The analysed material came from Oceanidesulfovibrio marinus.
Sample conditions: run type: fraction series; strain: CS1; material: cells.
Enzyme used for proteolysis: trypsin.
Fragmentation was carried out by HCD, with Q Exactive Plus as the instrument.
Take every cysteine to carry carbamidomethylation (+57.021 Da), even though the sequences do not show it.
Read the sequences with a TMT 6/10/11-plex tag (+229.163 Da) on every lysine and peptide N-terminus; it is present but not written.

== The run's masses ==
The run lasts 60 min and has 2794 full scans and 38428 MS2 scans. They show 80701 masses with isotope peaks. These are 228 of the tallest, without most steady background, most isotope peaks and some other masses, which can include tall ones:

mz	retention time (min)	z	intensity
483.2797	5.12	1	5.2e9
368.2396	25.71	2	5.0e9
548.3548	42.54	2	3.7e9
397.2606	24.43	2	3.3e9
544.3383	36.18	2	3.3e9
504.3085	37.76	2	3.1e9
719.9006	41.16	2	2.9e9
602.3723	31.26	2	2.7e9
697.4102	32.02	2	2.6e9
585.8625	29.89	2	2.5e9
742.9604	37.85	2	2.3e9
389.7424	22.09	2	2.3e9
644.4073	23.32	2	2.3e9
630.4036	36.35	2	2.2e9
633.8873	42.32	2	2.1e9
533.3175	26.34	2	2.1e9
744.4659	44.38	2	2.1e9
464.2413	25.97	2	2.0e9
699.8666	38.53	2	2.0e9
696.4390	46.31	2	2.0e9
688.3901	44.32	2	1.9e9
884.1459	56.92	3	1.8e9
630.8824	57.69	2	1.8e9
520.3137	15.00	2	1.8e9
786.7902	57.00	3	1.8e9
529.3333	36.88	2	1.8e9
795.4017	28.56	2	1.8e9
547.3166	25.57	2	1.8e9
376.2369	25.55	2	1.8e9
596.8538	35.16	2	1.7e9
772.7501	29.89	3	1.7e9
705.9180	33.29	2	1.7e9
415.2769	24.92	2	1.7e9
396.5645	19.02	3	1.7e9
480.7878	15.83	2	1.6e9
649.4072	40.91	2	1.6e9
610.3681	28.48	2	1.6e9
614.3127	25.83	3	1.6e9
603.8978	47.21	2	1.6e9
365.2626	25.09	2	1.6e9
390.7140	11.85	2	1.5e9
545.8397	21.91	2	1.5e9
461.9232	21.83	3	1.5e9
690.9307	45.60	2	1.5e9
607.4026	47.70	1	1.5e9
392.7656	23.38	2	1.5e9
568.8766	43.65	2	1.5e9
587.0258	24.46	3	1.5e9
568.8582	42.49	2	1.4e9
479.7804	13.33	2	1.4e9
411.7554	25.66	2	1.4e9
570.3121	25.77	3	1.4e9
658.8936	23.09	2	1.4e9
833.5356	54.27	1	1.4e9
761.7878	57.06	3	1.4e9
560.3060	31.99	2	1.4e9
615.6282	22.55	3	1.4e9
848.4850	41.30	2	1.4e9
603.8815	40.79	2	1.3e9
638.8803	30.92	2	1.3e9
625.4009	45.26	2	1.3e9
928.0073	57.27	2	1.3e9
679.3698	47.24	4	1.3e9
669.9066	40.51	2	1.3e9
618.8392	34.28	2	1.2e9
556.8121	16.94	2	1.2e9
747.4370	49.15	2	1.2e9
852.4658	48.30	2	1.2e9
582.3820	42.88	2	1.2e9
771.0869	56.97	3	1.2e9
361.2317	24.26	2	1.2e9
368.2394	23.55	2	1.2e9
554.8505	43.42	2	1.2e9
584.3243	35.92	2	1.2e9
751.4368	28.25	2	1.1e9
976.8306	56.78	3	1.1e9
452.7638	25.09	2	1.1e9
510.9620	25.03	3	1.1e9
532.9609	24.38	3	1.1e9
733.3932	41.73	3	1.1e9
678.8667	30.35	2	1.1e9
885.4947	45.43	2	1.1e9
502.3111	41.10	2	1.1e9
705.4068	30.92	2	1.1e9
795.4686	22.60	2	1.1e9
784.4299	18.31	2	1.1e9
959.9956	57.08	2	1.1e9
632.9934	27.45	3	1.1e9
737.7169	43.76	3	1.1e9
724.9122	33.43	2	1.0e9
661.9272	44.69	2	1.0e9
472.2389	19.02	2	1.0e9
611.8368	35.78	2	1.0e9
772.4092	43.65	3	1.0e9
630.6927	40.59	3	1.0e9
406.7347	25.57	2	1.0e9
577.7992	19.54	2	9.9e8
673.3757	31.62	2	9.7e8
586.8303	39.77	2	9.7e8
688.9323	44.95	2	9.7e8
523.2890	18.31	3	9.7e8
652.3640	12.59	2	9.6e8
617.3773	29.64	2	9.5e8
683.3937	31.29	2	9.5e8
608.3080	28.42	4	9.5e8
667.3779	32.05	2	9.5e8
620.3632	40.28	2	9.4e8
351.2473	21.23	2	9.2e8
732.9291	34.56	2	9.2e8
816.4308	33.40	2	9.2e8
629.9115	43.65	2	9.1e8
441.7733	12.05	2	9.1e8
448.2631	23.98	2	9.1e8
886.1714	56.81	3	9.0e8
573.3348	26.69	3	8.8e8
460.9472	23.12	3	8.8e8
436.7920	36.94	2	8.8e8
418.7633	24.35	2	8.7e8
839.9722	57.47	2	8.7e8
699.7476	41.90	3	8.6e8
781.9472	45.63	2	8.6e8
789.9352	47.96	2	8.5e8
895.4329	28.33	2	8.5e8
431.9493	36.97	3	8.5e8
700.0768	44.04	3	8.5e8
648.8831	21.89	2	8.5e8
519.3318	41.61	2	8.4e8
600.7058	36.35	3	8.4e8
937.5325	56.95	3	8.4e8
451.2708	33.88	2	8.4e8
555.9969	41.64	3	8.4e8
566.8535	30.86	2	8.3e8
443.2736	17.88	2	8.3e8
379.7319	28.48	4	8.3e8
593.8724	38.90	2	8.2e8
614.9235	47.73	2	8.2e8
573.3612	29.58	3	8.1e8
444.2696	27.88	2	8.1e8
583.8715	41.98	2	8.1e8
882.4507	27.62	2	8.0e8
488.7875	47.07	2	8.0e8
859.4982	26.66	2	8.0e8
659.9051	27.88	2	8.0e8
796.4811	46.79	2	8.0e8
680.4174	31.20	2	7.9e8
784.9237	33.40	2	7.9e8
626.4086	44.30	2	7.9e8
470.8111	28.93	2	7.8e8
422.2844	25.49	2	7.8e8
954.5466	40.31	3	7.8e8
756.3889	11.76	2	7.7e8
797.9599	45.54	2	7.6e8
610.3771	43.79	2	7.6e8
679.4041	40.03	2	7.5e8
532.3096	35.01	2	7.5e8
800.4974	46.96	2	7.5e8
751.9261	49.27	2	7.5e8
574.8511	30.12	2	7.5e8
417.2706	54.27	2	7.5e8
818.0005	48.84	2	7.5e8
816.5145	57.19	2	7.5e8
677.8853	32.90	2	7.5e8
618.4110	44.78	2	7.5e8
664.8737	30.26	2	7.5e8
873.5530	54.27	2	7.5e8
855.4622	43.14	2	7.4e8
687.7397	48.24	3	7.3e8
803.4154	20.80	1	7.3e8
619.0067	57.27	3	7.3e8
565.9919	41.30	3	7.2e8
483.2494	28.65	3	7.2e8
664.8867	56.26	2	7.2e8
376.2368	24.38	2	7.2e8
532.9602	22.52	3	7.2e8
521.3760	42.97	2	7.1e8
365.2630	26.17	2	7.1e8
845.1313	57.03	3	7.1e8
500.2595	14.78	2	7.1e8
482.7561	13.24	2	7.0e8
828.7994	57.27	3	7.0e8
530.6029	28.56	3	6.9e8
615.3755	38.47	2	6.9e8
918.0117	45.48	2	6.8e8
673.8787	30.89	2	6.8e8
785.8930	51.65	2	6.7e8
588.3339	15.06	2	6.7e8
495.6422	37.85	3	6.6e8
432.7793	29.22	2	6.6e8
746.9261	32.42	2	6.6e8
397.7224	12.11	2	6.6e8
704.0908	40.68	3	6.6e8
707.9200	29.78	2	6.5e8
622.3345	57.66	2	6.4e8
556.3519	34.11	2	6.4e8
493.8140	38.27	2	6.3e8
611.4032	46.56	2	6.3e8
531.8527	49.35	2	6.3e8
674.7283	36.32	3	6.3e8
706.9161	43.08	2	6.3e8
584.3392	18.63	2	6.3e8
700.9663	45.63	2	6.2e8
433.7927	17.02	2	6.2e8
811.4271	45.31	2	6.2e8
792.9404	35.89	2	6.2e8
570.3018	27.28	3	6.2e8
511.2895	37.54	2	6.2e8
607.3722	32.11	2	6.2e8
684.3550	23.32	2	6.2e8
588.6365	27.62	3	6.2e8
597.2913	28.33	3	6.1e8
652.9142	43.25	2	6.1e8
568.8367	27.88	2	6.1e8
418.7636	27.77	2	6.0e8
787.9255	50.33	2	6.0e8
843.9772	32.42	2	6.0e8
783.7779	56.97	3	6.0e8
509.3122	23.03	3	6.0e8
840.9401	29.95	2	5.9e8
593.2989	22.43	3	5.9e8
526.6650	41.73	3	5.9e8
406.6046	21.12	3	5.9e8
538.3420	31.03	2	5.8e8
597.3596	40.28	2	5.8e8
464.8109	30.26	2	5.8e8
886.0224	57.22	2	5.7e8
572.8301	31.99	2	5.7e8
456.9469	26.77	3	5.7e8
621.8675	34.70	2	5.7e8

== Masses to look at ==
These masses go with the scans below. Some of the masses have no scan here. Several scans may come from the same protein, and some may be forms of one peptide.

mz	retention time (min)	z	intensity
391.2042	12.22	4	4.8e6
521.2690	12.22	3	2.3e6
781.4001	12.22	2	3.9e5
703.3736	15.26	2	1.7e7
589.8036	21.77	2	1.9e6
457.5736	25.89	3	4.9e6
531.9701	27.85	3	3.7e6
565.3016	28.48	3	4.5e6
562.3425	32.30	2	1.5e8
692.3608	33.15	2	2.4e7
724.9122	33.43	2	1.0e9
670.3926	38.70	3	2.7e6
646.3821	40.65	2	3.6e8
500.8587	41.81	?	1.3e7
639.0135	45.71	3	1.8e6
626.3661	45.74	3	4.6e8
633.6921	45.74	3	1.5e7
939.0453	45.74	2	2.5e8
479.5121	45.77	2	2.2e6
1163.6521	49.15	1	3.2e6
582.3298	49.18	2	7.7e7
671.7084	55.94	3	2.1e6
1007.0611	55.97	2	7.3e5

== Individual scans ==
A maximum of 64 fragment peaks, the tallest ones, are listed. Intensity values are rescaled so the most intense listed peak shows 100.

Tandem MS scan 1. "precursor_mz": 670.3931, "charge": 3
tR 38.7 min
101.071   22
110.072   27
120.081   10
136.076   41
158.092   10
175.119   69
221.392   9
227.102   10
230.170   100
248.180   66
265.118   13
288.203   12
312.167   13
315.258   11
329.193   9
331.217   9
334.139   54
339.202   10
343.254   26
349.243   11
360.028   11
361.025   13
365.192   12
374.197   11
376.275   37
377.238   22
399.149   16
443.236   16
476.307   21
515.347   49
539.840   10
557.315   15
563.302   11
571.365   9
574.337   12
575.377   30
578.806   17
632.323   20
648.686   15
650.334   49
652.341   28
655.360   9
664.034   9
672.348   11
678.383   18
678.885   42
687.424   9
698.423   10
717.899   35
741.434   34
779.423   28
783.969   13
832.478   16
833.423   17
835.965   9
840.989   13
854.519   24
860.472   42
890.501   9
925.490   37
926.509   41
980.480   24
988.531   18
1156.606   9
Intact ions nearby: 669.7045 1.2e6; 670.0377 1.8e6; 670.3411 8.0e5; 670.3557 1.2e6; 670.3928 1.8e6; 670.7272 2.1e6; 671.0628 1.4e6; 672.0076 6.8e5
Suggested sequence: FVVPKPPDVENPGR
Assignment confidence: 99%
Other candidates: n/a
Protein: Universal stress protein (DQK91_17600, A0A6P1ZC84)
Fragment ions: imm F = 120.08, y1-NH3+ = 158.09, y1+ = 175.12, whole tag = 230.17, y3-NH3+ = 312.17, y3+ = 329.19, a1+ = 349.24, b1+ = 377.24, y4+ = 443.24, b2+ = 476.31, b5++ = 515.35, b3+ = 575.38, y11++ = 717.90, b10++ = 783.97, b11-NH3++ = 832.48, b11++ = 840.99, y9+ = 980.48

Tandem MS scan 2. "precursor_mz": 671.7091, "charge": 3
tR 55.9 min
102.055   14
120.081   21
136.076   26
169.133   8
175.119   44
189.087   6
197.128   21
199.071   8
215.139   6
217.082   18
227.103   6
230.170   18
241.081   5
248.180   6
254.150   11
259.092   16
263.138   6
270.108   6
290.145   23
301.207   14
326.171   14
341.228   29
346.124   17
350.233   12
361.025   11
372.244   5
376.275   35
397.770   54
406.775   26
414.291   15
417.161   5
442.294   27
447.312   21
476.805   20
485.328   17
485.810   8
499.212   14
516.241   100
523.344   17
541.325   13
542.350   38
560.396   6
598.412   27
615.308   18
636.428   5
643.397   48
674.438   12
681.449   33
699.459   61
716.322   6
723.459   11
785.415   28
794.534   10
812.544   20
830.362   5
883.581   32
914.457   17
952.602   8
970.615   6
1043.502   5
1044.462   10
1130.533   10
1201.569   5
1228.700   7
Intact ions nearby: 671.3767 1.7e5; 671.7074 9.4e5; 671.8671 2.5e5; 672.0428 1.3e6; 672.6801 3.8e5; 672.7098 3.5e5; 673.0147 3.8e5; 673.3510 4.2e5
Suggested sequence: AALLTLASEELGVPEDR
Assignment confidence: 99%
Other candidates: n/a
Protein: Xanthine dehydrogenase family protein molybdopterin-binding subunit (E8L03_01730, A0ABX6NAW0)
Fragment ions: imm E = 102.06, VP-CO internal = 169.13, y1+ = 175.12, SE-CO internal = 189.09, VP internal = 197.13, SE-H2O internal = 199.07, LT internal = 215.14, SE internal = 217.08, PE internal = 227.10, whole tag = 230.17, EE-H2O internal = 241.08, GVP internal = 254.15, EE internal = 259.09, y2+ = 290.15, b1+ = 301.21, VPE internal = 326.17, SEE internal = 346.12, b2+ = 372.24, ASEE internal = 417.16, b3+ = 485.33, y4-NH3+ = 499.21, y4+ = 516.24, b4+ = 598.41, y5+ = 615.31, b5-H2O+ = 681.45, b5+ = 699.46, y7+ = 785.42, b6-H2O+ = 794.53, b6+ = 812.54, b7+ = 883.58, y8+ = 914.46, b8-H2O+ = 952.60, b8+ = 970.62, y9+ = 1043.50, y10+ = 1130.53, y11+ = 1201.57, b10+ = 1228.70

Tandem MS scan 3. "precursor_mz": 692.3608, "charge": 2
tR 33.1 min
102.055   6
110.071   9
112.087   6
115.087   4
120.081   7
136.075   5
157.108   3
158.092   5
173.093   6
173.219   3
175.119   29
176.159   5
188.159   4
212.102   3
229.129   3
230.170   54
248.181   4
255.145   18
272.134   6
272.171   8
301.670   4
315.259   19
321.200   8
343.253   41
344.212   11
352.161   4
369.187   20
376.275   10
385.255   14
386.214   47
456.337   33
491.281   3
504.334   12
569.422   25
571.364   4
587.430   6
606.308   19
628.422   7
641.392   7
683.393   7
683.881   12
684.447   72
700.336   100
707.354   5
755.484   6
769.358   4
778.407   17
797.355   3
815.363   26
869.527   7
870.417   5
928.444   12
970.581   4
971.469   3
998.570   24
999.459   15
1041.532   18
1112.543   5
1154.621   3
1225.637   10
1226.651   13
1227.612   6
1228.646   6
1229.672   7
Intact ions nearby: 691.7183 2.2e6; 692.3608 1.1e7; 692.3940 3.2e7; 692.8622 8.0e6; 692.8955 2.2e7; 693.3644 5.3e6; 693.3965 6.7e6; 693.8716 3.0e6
Suggested sequence: NFDTYELPR
Assignment confidence: 99%
Other candidates: n/a
Protein: Xanthine dehydrogenase family protein molybdopterin-binding subunit (E8L03_01730, A0ABX6NAW0)
Fragment ions: imm E = 102.06, imm R-NH3 = 112.09, imm F = 120.08, imm Y = 136.08, y1-H2O+ = 157.11, y1-NH3+ = 158.09, y1+ = 175.12, whole tag = 230.17, y2-NH3+ = 255.15, y2+ = 272.17, b1+ = 344.21, y3+ = 385.26, b2+ = 491.28, b3+ = 606.31, b4+ = 707.35, y6+ = 778.41, b5+ = 870.42, a6+ = 971.47, b6+ = 999.46, b7+ = 1112.54
Further peaks fit a co-eluting peptide: LLLDANEPNR (2+), giving y3+ = 386.21, b2+ = 456.34, b3+ = 569.42, b4+ = 684.45, y6+ = 700.34, b5+ = 755.48, y7+ = 815.36, b6+ = 869.53, y8+ = 928.44, b7+ = 998.57, y9+ = 1041.53

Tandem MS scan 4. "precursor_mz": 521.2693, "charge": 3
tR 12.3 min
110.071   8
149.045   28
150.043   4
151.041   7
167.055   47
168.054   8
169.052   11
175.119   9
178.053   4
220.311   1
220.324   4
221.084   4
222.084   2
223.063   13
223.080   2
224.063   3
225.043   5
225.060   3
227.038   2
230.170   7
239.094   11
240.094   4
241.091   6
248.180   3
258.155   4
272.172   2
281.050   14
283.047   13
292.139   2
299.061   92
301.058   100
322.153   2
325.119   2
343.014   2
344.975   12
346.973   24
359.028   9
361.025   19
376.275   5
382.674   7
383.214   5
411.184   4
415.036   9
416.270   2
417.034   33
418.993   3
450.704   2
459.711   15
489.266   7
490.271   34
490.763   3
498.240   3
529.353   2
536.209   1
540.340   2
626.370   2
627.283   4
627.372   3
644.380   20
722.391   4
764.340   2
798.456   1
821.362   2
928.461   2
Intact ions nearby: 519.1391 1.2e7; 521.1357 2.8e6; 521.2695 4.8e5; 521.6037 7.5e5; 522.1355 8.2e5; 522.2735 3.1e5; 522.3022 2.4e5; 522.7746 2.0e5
Suggested sequence: SVLDPGHEDHAR
Assignment confidence: 90%
Other candidates: n/a
Protein: Universal stress protein (DQK91_17600, A0A6P1ZC84)
Fragment ions: imm H = 110.07, y1+ = 175.12, whole tag = 230.17, y6++ = 382.67, y3+ = 383.21, y7++ = 411.18, b2+ = 416.27, y8-H2O++ = 450.70, y8++ = 459.71, y4+ = 498.24, b3+ = 529.35, b4-H2O+ = 626.37, y5+ = 627.28, b4+ = 644.38, y6+ = 764.34, b6+ = 798.46, y7+ = 821.36

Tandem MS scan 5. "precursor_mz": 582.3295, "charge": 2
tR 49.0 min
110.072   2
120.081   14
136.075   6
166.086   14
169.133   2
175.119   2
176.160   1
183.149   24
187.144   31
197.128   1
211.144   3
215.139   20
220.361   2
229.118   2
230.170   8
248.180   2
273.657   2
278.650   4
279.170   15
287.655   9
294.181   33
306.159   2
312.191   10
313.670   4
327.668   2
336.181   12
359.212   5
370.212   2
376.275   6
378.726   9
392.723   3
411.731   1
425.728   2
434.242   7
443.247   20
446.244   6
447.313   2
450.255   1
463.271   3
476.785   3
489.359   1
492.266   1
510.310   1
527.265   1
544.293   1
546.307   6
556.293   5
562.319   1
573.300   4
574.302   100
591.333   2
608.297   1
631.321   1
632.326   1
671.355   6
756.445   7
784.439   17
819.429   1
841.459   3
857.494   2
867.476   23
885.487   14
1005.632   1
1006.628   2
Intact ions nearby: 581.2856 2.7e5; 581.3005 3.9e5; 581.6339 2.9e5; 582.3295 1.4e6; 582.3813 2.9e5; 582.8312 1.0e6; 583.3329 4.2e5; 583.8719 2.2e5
Suggested sequence: ESQPITLF
Assignment confidence: 99%
Other candidates: n/a
Protein: Universal stress protein (DQK91_17600, A0A6P1ZC84)
Fragment ions: imm F = 120.08, y1+ = 166.09, PI-CO internal = 183.15, IT-CO internal = 187.14, IT-H2O internal = 197.13, PI internal = 211.14, IT internal = 215.14, whole tag = 230.17, y2+ = 279.17, PIT-H2O internal = 294.18, PIT internal = 312.19, b1+ = 359.21, b2+ = 446.24, a3+ = 546.31, b3-H2O+ = 556.29, b3+ = 574.30, b4+ = 671.36, a5+ = 756.45, b5+ = 784.44, a6+ = 857.49, b6-H2O+ = 867.48, b6+ = 885.49

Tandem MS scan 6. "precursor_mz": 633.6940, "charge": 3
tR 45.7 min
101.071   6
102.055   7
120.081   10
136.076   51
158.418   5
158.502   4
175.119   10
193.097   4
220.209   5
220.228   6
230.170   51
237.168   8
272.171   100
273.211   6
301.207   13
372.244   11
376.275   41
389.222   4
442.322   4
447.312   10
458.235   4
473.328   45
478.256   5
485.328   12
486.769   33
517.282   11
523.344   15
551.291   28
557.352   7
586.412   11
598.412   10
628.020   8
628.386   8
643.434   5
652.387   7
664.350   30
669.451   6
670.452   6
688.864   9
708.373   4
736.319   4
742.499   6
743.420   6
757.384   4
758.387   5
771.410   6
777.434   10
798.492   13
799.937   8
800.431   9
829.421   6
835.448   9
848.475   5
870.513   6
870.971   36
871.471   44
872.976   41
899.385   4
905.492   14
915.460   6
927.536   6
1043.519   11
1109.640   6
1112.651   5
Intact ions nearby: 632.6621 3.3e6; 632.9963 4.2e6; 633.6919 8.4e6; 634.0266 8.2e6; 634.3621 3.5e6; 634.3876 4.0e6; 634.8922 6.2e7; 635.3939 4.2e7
Suggested sequence: no confident match

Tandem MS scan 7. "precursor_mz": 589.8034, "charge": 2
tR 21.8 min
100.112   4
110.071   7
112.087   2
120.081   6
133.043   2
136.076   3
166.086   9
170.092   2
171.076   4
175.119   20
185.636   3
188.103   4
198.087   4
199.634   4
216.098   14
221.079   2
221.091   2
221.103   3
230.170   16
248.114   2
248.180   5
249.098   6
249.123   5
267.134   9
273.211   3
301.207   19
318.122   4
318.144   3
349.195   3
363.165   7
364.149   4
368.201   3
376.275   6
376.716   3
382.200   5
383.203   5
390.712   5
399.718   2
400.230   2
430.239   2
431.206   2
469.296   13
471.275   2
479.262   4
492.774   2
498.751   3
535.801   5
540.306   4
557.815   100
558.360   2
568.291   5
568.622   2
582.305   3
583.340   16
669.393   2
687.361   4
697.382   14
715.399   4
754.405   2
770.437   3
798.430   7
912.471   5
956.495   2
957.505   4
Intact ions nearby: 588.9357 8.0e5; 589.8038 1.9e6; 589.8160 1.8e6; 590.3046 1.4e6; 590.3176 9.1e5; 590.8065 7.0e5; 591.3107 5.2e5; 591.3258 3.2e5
Suggested sequence: APANNTNTF
Assignment confidence: 99%
Other candidates: n/a
Protein: Xanthine dehydrogenase family protein molybdopterin-binding subunit (E8L03_01730, A0ABX6NAW0)
Fragment ions: imm F = 120.08, y1+ = 166.09, whole tag = 230.17, y2-H2O+ = 249.12, y2+ = 267.13, a1+ = 273.21, b1+ = 301.21, y3-H2O+ = 363.17, y3-NH3+ = 364.15, b3+ = 469.30, b4+ = 583.34, b5+ = 697.38, a6+ = 770.44, b6+ = 798.43, b7+ = 912.47

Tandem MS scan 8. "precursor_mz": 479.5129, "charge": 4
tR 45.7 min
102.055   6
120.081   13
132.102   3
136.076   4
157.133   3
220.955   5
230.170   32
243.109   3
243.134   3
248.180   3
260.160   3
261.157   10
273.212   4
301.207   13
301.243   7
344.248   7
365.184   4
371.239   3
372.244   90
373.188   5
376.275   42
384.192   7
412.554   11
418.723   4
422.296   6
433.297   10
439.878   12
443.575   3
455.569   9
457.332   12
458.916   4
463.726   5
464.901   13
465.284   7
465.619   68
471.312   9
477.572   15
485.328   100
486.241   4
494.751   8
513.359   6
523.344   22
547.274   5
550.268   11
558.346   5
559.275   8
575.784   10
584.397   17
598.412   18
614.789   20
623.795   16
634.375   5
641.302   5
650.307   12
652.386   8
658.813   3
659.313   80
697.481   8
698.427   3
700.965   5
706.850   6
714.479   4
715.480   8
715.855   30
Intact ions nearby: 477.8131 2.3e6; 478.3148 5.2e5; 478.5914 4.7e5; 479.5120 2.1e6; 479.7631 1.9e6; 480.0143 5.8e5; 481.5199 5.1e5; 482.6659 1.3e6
Suggested sequence: unassigned

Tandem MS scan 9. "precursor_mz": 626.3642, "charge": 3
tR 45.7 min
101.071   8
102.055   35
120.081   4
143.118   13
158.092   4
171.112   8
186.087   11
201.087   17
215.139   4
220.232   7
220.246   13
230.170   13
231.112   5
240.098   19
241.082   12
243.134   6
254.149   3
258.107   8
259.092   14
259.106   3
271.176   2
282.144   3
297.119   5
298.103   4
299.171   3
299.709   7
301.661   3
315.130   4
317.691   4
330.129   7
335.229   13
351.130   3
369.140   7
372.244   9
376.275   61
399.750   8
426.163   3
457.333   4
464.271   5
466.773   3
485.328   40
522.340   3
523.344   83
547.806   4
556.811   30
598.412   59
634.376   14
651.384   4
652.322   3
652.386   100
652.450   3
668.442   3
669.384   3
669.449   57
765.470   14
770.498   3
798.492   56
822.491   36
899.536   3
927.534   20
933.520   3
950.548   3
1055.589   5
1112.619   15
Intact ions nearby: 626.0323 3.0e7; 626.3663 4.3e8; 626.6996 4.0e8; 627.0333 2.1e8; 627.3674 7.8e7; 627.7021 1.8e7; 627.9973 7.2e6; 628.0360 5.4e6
Suggested sequence: AAILAEEQGIEFK
Assignment confidence: 99%
Other candidates: n/a
Protein: Polyribonucleotide nucleotidyltransferase (pnp, A0ABX6NLN8)
Fragment ions: imm Q = 101.07, imm E = 102.06, imm F = 120.08, GI-CO internal = 143.12, QG-CO internal = 158.09, GI internal = 171.11, QG internal = 186.09, AE internal = 201.09, IE-CO internal = 215.14, whole tag = 230.17, EQ-H2O internal = 240.10, EE-H2O internal = 241.08, IE internal = 243.13, EQ internal = 258.11, EE internal = 259.09, EQG-H2O internal = 297.12, QGI internal = 299.17, EQG internal = 315.13, y3-H2O++ = 317.69, AEE internal = 330.13, b2+ = 372.24, y1+ = 376.28, a3+ = 457.33, y6-H2O++ = 466.77, b3+ = 485.33, y2+ = 523.34, b4+ = 598.41, y3-H2O+ = 634.38, y3+ = 652.39, b5+ = 669.45, y4+ = 765.47, a6+ = 770.50, b6+ = 798.49, y5+ = 822.49, a7+ = 899.54, b7+ = 927.53, y6-NH3+ = 933.52, y6+ = 950.55, b8+ = 1055.59, b9+ = 1112.62

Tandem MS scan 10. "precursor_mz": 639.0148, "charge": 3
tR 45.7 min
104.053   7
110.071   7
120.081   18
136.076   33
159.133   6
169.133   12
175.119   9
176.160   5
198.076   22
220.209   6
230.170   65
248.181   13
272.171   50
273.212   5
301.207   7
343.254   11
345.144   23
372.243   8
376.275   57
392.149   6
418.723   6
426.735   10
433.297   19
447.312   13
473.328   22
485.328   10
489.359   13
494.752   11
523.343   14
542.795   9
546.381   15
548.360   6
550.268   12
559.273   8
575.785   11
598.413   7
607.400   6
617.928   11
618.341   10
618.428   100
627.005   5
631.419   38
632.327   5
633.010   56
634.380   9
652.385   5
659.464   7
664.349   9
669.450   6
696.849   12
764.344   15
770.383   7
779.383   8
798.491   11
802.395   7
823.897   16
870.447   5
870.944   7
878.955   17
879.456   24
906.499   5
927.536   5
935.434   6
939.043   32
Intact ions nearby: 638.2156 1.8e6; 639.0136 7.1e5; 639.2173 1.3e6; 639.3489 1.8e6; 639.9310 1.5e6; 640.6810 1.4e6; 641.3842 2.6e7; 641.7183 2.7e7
Suggested sequence: not identified

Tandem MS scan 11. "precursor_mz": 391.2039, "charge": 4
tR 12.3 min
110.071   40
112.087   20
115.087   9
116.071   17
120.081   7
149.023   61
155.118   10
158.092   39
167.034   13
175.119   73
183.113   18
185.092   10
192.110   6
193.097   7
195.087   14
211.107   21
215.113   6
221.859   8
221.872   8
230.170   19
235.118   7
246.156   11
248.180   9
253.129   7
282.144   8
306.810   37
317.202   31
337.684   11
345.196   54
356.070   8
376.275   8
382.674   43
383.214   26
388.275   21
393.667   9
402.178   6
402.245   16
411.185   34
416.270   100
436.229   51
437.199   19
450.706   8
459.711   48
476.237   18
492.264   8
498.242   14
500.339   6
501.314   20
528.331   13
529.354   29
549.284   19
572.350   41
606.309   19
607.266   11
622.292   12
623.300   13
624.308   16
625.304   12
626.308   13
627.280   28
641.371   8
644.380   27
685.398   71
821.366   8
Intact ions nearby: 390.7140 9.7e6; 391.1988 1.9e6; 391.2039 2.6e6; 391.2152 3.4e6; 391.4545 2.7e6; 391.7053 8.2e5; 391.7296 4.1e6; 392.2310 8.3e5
The same neutral mass as scan 4, in a different charge state and at about the same time. Recurring here: scan 4's y1+, y3+, y4+, y5+, y6++, y7+, y7++ and y8++.
Suggested sequence: SVLDPGHEDHAR
Assignment confidence: 99%
Other candidates: n/a
Protein: Universal stress protein (DQK91_17600, A0A6P1ZC84)
Fragment ions: imm H = 110.07, imm R-NH3 = 112.09, y1-NH3+ = 158.09, y1+ = 175.12, y3++ = 192.11, GH internal = 195.09, whole tag = 230.17, y2+ = 246.16, y8+++ = 306.81, b1+ = 317.20, y6++ = 382.67, y3+ = 383.21, a2+ = 388.28, y7-H2O++ = 402.18, y7++ = 411.19, b2+ = 416.27, y8-H2O++ = 450.71, y8++ = 459.71, y4+ = 498.24, b3+ = 529.35, y11++ = 623.30, y5+ = 627.28, b4+ = 644.38, y7+ = 821.37

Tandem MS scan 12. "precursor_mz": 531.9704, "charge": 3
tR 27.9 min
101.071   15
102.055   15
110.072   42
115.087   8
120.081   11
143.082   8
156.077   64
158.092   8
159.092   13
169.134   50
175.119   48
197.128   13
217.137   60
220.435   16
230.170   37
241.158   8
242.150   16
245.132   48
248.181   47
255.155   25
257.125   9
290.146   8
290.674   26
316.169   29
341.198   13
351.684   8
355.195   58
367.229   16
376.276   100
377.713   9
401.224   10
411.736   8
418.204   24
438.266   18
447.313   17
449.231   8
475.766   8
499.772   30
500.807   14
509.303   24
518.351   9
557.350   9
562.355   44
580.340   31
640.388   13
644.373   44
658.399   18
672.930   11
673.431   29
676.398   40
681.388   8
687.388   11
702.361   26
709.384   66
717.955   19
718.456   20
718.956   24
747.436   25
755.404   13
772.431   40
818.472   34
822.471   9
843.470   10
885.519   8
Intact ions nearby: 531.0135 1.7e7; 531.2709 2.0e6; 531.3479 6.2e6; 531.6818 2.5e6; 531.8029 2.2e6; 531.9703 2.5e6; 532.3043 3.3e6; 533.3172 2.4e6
Suggested sequence: ESQIEIM[Oxidation]AAK
Assignment confidence: 30%
Other candidates: HATRHVGGAFRR (5%); another sequence or form (65%)
Protein: Xanthine dehydrogenase family protein molybdopterin-binding subunit (E8L03_01730, A0ABX6NAW0), if the peptide is right
Fragment ions for the first candidate: imm Q = 101.07, imm E = 102.06, whole tag = 230.17, y1+ = 376.28, y2+ = 447.31, y3+ = 518.35, b4+ = 687.39

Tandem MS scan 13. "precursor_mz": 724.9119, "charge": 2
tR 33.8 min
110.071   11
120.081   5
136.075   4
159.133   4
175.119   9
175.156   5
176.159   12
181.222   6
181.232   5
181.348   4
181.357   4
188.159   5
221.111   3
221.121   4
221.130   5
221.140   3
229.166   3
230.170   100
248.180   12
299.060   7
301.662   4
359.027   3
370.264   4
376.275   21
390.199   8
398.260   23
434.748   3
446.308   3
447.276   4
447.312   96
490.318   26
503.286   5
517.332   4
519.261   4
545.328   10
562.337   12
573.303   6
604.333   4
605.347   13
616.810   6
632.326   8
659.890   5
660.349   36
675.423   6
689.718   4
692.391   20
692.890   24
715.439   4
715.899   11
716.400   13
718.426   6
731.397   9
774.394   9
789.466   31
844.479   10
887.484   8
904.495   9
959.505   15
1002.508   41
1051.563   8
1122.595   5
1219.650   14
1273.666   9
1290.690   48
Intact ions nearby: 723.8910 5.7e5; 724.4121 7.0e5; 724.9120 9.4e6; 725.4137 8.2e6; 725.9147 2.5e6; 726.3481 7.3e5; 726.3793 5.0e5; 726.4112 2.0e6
Suggested sequence: CLEVLDGGK
Assignment confidence: 95%
Other candidates: n/a
Protein: Polyribonucleotide nucleotidyltransferase (pnp, A0ABX6NLN8)
Fragment ions: whole tag = 230.17, y1+ = 376.28, b1+ = 390.20, y3+ = 490.32, b2+ = 503.29, a3+ = 604.33, y4+ = 605.35, b3+ = 632.33, p-H2O++ = 715.90, p-NH3++ = 716.40, y5+ = 718.43, b4+ = 731.40, b5+ = 844.48, b6+ = 959.51
Further peaks fit a co-eluting peptide: PAFDNIDAK (2+), giving b2+ = 398.26, y2+ = 447.31, b3+ = 545.33, y3+ = 562.34, y4+ = 675.42, b5+ = 774.39, y5+ = 789.47, b6+ = 887.48, y6+ = 904.50, b7+ = 1002.51, y7+ = 1051.56, y8+ = 1122.60

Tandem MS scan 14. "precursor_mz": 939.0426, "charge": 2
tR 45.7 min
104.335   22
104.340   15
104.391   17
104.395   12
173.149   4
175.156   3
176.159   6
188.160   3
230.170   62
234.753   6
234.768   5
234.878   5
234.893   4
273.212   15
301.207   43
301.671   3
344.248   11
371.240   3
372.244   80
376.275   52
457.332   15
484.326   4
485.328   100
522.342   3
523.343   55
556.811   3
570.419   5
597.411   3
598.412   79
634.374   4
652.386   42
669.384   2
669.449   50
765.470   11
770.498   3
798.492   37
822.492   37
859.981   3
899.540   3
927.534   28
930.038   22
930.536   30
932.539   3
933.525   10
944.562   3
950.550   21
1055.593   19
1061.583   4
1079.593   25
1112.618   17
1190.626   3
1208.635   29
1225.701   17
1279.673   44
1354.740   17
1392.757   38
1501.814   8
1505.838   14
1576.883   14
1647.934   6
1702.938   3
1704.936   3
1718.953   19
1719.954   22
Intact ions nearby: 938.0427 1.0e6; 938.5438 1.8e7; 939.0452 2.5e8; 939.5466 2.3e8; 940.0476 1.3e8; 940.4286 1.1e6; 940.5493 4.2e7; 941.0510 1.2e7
Same neutral mass as scan 9, at another charge and at about the same time. Recurring here: that scan's b8+, b9+, y1+, y2+, y3+, y4+, y5+ and y6+.
Suggested sequence: AAILAEEQGIEFK
Assignment confidence: 99%
Other candidates: n/a
Protein: Polyribonucleotide nucleotidyltransferase (pnp, A0ABX6NLN8)
Fragment ions: whole tag = 230.17, a1+ = 273.21, b1+ = 301.21, a2+ = 344.25, b2+ = 372.24, y1+ = 376.28, a3+ = 457.33, b3+ = 485.33, y2+ = 523.34, a4+ = 570.42, b4+ = 598.41, y3-H2O+ = 634.37, y3+ = 652.39, b5+ = 669.45, y4+ = 765.47, a6+ = 770.50, b6+ = 798.49, y5+ = 822.49, a7+ = 899.54, b7+ = 927.53, p-H2O++ = 930.04, p-NH3++ = 930.54, y6-H2O+ = 932.54, y6-NH3+ = 933.53, y6+ = 950.55, b8+ = 1055.59, y7-H2O+ = 1061.58, y7+ = 1079.59, b9+ = 1112.62, y8-H2O+ = 1190.63, y8+ = 1208.64, b10+ = 1225.70, y9+ = 1279.67, b11+ = 1354.74, y10+ = 1392.76, b12+ = 1501.81, y11+ = 1505.84, y12+ = 1576.88

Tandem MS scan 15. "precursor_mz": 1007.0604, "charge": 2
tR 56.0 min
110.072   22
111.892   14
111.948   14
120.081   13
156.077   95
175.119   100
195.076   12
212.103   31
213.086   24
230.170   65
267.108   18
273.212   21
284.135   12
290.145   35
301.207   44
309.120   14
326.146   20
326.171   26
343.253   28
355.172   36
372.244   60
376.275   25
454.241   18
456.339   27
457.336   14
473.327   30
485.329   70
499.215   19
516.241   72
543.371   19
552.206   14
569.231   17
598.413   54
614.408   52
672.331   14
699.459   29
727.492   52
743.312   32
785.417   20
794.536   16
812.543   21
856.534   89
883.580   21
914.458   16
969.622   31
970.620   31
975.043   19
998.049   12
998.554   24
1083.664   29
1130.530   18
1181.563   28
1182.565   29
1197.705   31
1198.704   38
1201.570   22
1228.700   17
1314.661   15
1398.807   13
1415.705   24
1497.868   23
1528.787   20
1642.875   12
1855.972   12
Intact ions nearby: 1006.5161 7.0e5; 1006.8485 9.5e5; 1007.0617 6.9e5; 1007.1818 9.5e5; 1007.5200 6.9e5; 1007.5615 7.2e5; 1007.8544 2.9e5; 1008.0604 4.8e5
Same neutral mass as scan 2, in a different charge state and at about the same time. Recurring here: scan 2's b10+, y1+, y2+, y4+, y7+, y8+, y10+ and y11+.
Suggested sequence: AALLTLASEELGVPEDR
Assignment confidence: 99%
Other candidates: n/a
Protein: Xanthine dehydrogenase family protein molybdopterin-binding subunit (E8L03_01730, A0ABX6NAW0)
Fragment ions: y1+ = 175.12, whole tag = 230.17, a1+ = 273.21, y2+ = 290.15, b1+ = 301.21, VPE internal = 326.17, b2+ = 372.24, a3+ = 457.34, b3+ = 485.33, y4-NH3+ = 499.22, y4+ = 516.24, b4+ = 598.41, y6+ = 672.33, b5+ = 699.46, y7+ = 785.42, b6-H2O+ = 794.54, b6+ = 812.54, b7+ = 883.58, y8+ = 914.46, b8+ = 970.62, p-H2O++ = 998.05, p-H2O++ isotope = 998.55, y10+ = 1130.53, y11+ = 1201.57, b10+ = 1228.70, y12+ = 1314.66, b12+ = 1398.81, y13+ = 1415.71, b13+ = 1497.87, y14+ = 1528.79

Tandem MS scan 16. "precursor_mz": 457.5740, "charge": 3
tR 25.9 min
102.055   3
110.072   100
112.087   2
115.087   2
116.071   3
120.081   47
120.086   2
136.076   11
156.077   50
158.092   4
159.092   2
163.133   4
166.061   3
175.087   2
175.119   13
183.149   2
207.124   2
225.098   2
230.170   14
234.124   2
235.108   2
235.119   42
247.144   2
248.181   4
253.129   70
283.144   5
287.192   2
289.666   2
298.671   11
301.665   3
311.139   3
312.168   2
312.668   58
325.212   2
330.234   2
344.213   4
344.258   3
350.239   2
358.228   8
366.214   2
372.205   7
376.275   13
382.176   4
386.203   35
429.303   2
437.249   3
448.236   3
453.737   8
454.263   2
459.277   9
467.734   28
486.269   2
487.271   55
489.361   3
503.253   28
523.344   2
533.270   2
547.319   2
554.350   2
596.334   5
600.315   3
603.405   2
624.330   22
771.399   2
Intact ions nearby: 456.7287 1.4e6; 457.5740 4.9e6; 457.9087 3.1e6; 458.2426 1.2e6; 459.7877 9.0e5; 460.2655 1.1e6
Suggested sequence: GAEHFYAIPH
Assignment confidence: 99%
Other candidates: n/a
Protein: Xanthine dehydrogenase family protein molybdopterin-binding subunit (E8L03_01730, A0ABX6NAW0)
Fragment ions: imm E = 102.06, imm H = 110.07, imm F = 120.08, imm Y = 136.08, y1+ = 156.08, whole tag = 230.17, YA internal = 235.11, y2-H2O+ = 235.12, y2+ = 253.13, FY-CO internal = 283.14, b1+ = 287.19, FY internal = 311.14, b4++ = 312.67, a2+ = 330.23, b2+ = 358.23, y3+ = 366.21, FYA internal = 382.18, b5++ = 386.20, y4+ = 437.25, a3+ = 459.28, b6++ = 467.73, b3+ = 487.27, b7++ = 503.25, a4+ = 596.33, y5+ = 600.32, b4+ = 624.33, b5+ = 771.40

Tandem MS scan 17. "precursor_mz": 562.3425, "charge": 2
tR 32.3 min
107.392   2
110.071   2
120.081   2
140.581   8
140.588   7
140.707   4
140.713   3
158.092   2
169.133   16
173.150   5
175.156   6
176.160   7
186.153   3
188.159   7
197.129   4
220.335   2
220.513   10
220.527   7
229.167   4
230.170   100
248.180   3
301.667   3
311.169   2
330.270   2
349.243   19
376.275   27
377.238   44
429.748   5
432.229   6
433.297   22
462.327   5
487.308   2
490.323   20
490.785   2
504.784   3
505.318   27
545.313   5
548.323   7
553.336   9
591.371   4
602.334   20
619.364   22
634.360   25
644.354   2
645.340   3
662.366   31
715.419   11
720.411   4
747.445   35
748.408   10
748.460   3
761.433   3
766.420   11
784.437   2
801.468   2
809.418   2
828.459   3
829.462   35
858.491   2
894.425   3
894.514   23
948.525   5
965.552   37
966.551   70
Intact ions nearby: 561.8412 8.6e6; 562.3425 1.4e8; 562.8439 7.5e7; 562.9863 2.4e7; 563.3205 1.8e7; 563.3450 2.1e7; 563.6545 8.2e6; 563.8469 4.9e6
Suggested sequence: unidentified

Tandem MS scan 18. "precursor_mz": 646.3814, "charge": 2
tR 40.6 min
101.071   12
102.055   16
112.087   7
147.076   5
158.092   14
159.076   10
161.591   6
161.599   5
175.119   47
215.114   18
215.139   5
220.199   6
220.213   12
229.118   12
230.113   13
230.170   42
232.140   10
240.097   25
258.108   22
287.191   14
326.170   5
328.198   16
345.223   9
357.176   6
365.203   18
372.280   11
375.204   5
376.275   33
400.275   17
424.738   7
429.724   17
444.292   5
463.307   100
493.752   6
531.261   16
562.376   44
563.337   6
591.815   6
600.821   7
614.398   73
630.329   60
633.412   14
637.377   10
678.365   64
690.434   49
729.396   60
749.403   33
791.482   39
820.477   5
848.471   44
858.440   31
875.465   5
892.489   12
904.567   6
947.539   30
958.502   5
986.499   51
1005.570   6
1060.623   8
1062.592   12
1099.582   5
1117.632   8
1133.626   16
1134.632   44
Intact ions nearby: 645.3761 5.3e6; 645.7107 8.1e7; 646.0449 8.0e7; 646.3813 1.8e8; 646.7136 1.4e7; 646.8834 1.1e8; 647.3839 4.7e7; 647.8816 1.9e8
Suggested sequence: GLYDAVVLGR
Assignment confidence: 99%
Other candidates: n/a
Protein: Universal stress protein (DQK91_17600, A0A6P1ZC84)
Fragment ions: imm R-NH3 = 112.09, y1-NH3+ = 158.09, y1+ = 175.12, y2-NH3+ = 215.11, whole tag = 230.17, y2+ = 232.14, b1+ = 287.19, y3-NH3+ = 328.20, y3+ = 345.22, a2+ = 372.28, b2+ = 400.28, y4+ = 444.29, b3+ = 563.34, y6+ = 614.40, p-H2O++ = 637.38, b4+ = 678.37, b5+ = 749.40, a6+ = 820.48, b6+ = 848.47, y8-NH3+ = 875.47, y8+ = 892.49, b7+ = 947.54, y9+ = 1005.57, b8+ = 1060.62

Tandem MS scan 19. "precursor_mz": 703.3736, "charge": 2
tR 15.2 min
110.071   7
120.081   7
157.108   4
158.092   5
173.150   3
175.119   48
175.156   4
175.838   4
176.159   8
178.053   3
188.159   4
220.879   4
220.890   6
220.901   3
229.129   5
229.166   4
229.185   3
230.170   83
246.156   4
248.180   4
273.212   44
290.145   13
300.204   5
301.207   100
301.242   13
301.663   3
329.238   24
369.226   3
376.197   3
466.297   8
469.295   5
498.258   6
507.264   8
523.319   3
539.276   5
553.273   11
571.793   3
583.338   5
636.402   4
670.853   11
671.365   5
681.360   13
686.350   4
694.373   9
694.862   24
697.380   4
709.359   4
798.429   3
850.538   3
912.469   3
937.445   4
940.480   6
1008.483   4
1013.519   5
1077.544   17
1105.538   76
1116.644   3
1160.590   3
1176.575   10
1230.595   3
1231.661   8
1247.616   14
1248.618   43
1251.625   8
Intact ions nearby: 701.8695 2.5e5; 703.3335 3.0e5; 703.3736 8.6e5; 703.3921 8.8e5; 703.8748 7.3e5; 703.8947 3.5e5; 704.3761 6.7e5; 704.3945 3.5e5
Against scan 7, this peptide measures about 227.14 Da heavier. Shared peaks include that scan's b1+, b3+, b4+, b5+, b6+ and b7+.
Suggested sequence: APANNTNTFAR
Assignment confidence: 99%
Other candidates: n/a
Protein: Xanthine dehydrogenase family protein molybdopterin-binding subunit (E8L03_01730, A0ABX6NAW0)
Fragment ions: imm F = 120.08, y1-H2O+ = 157.11, y1-NH3+ = 158.09, y1+ = 175.12, y2-NH3+ = 229.13, whole tag = 230.17, y2+ = 246.16, a1+ = 273.21, b1+ = 301.21, y3-NH3+ = 376.20, b3+ = 469.30, y10++ = 553.27, b4+ = 583.34, p-H2O++ = 694.37, p-NH3++ = 694.86, b5+ = 697.38, y6+ = 709.36, b6+ = 798.43, b7+ = 912.47, y8+ = 937.45, y9+ = 1008.48, b8+ = 1013.52, y10+ = 1105.54, b9+ = 1160.59
Further peaks fit a co-eluting peptide: VHGITIHEDR (2+), giving y2+ = 290.15, b2+ = 466.30, b3+ = 523.32, b4+ = 636.40, b6+ = 850.54, y8+ = 940.48, y9+ = 1077.54, b9+ = 1231.66

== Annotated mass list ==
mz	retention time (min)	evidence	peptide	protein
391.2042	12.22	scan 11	SVLDPGHEDHAR	Universal stress protein (A0A6P1ZC84)
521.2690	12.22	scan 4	SVLDPGHEDHAR	Universal stress protein (A0A6P1ZC84)
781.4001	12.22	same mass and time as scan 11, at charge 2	SVLDPGHEDHAR	Universal stress protein (A0A6P1ZC84)
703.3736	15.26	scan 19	APANNTNTFAR	Xanthine dehydrogenase family protein molybdopterin-binding subunit (A0ABX6NAW0)
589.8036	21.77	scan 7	APANNTNTF	Xanthine dehydrogenase family protein molybdopterin-binding subunit (A0ABX6NAW0)
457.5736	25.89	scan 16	GAEHFYAIPH	Xanthine dehydrogenase family protein molybdopterin-binding subunit (A0ABX6NAW0)
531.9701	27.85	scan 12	ESQIEIM[Oxidation]AAK (only a guess)	Xanthine dehydrogenase family protein molybdopterin-binding subunit (A0ABX6NAW0), if the peptide is right
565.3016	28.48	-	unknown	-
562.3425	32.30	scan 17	unknown	-
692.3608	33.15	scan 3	NFDTYELPR	Xanthine dehydrogenase family protein molybdopterin-binding subunit (A0ABX6NAW0)
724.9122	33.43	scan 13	CLEVLDGGK	pnp
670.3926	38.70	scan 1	FVVPKPPDVENPGR	Universal stress protein (A0A6P1ZC84)
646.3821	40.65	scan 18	GLYDAVVLGR	Universal stress protein (A0A6P1ZC84)
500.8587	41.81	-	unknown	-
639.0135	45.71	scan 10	unknown	-
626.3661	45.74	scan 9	AAILAEEQGIEFK	pnp
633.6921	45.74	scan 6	unknown	-
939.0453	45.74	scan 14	AAILAEEQGIEFK	pnp
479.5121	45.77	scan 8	unknown	-
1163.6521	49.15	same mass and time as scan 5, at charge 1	ESQPITLF	Universal stress protein (A0A6P1ZC84)
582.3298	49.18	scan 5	ESQPITLF	Universal stress protein (A0A6P1ZC84)
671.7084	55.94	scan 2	AALLTLASEELGVPEDR	Xanthine dehydrogenase family protein molybdopterin-binding subunit (A0ABX6NAW0)
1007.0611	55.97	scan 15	AALLTLASEELGVPEDR	Xanthine dehydrogenase family protein molybdopterin-binding subunit (A0ABX6NAW0)

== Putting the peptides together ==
- Scans 1, 4, 5, 11 and 18: 4 peptides of Universal stress protein (DQK91_17600, A0A6P1ZC84). These scans cover residues 41-54, 106-115 and 179-198 of its 280 residues.
- Scans 2, 3, 7, 15, 16 and 19: 5 peptides of Xanthine dehydrogenase family protein molybdopterin-binding subunit (E8L03_01730, A0ABX6NAW0). These scans cover residues 196-212, 527-536, 561-571 and 701-709 of its 773 residues. Scan 12 may belong here too.
- Scans 9, 13 and 14: 2 peptides of Polyribonucleotide nucleotidyltransferase (pnp, A0ABX6NLN8). These scans cover residues 682-690 and 696-708 of its 757 residues.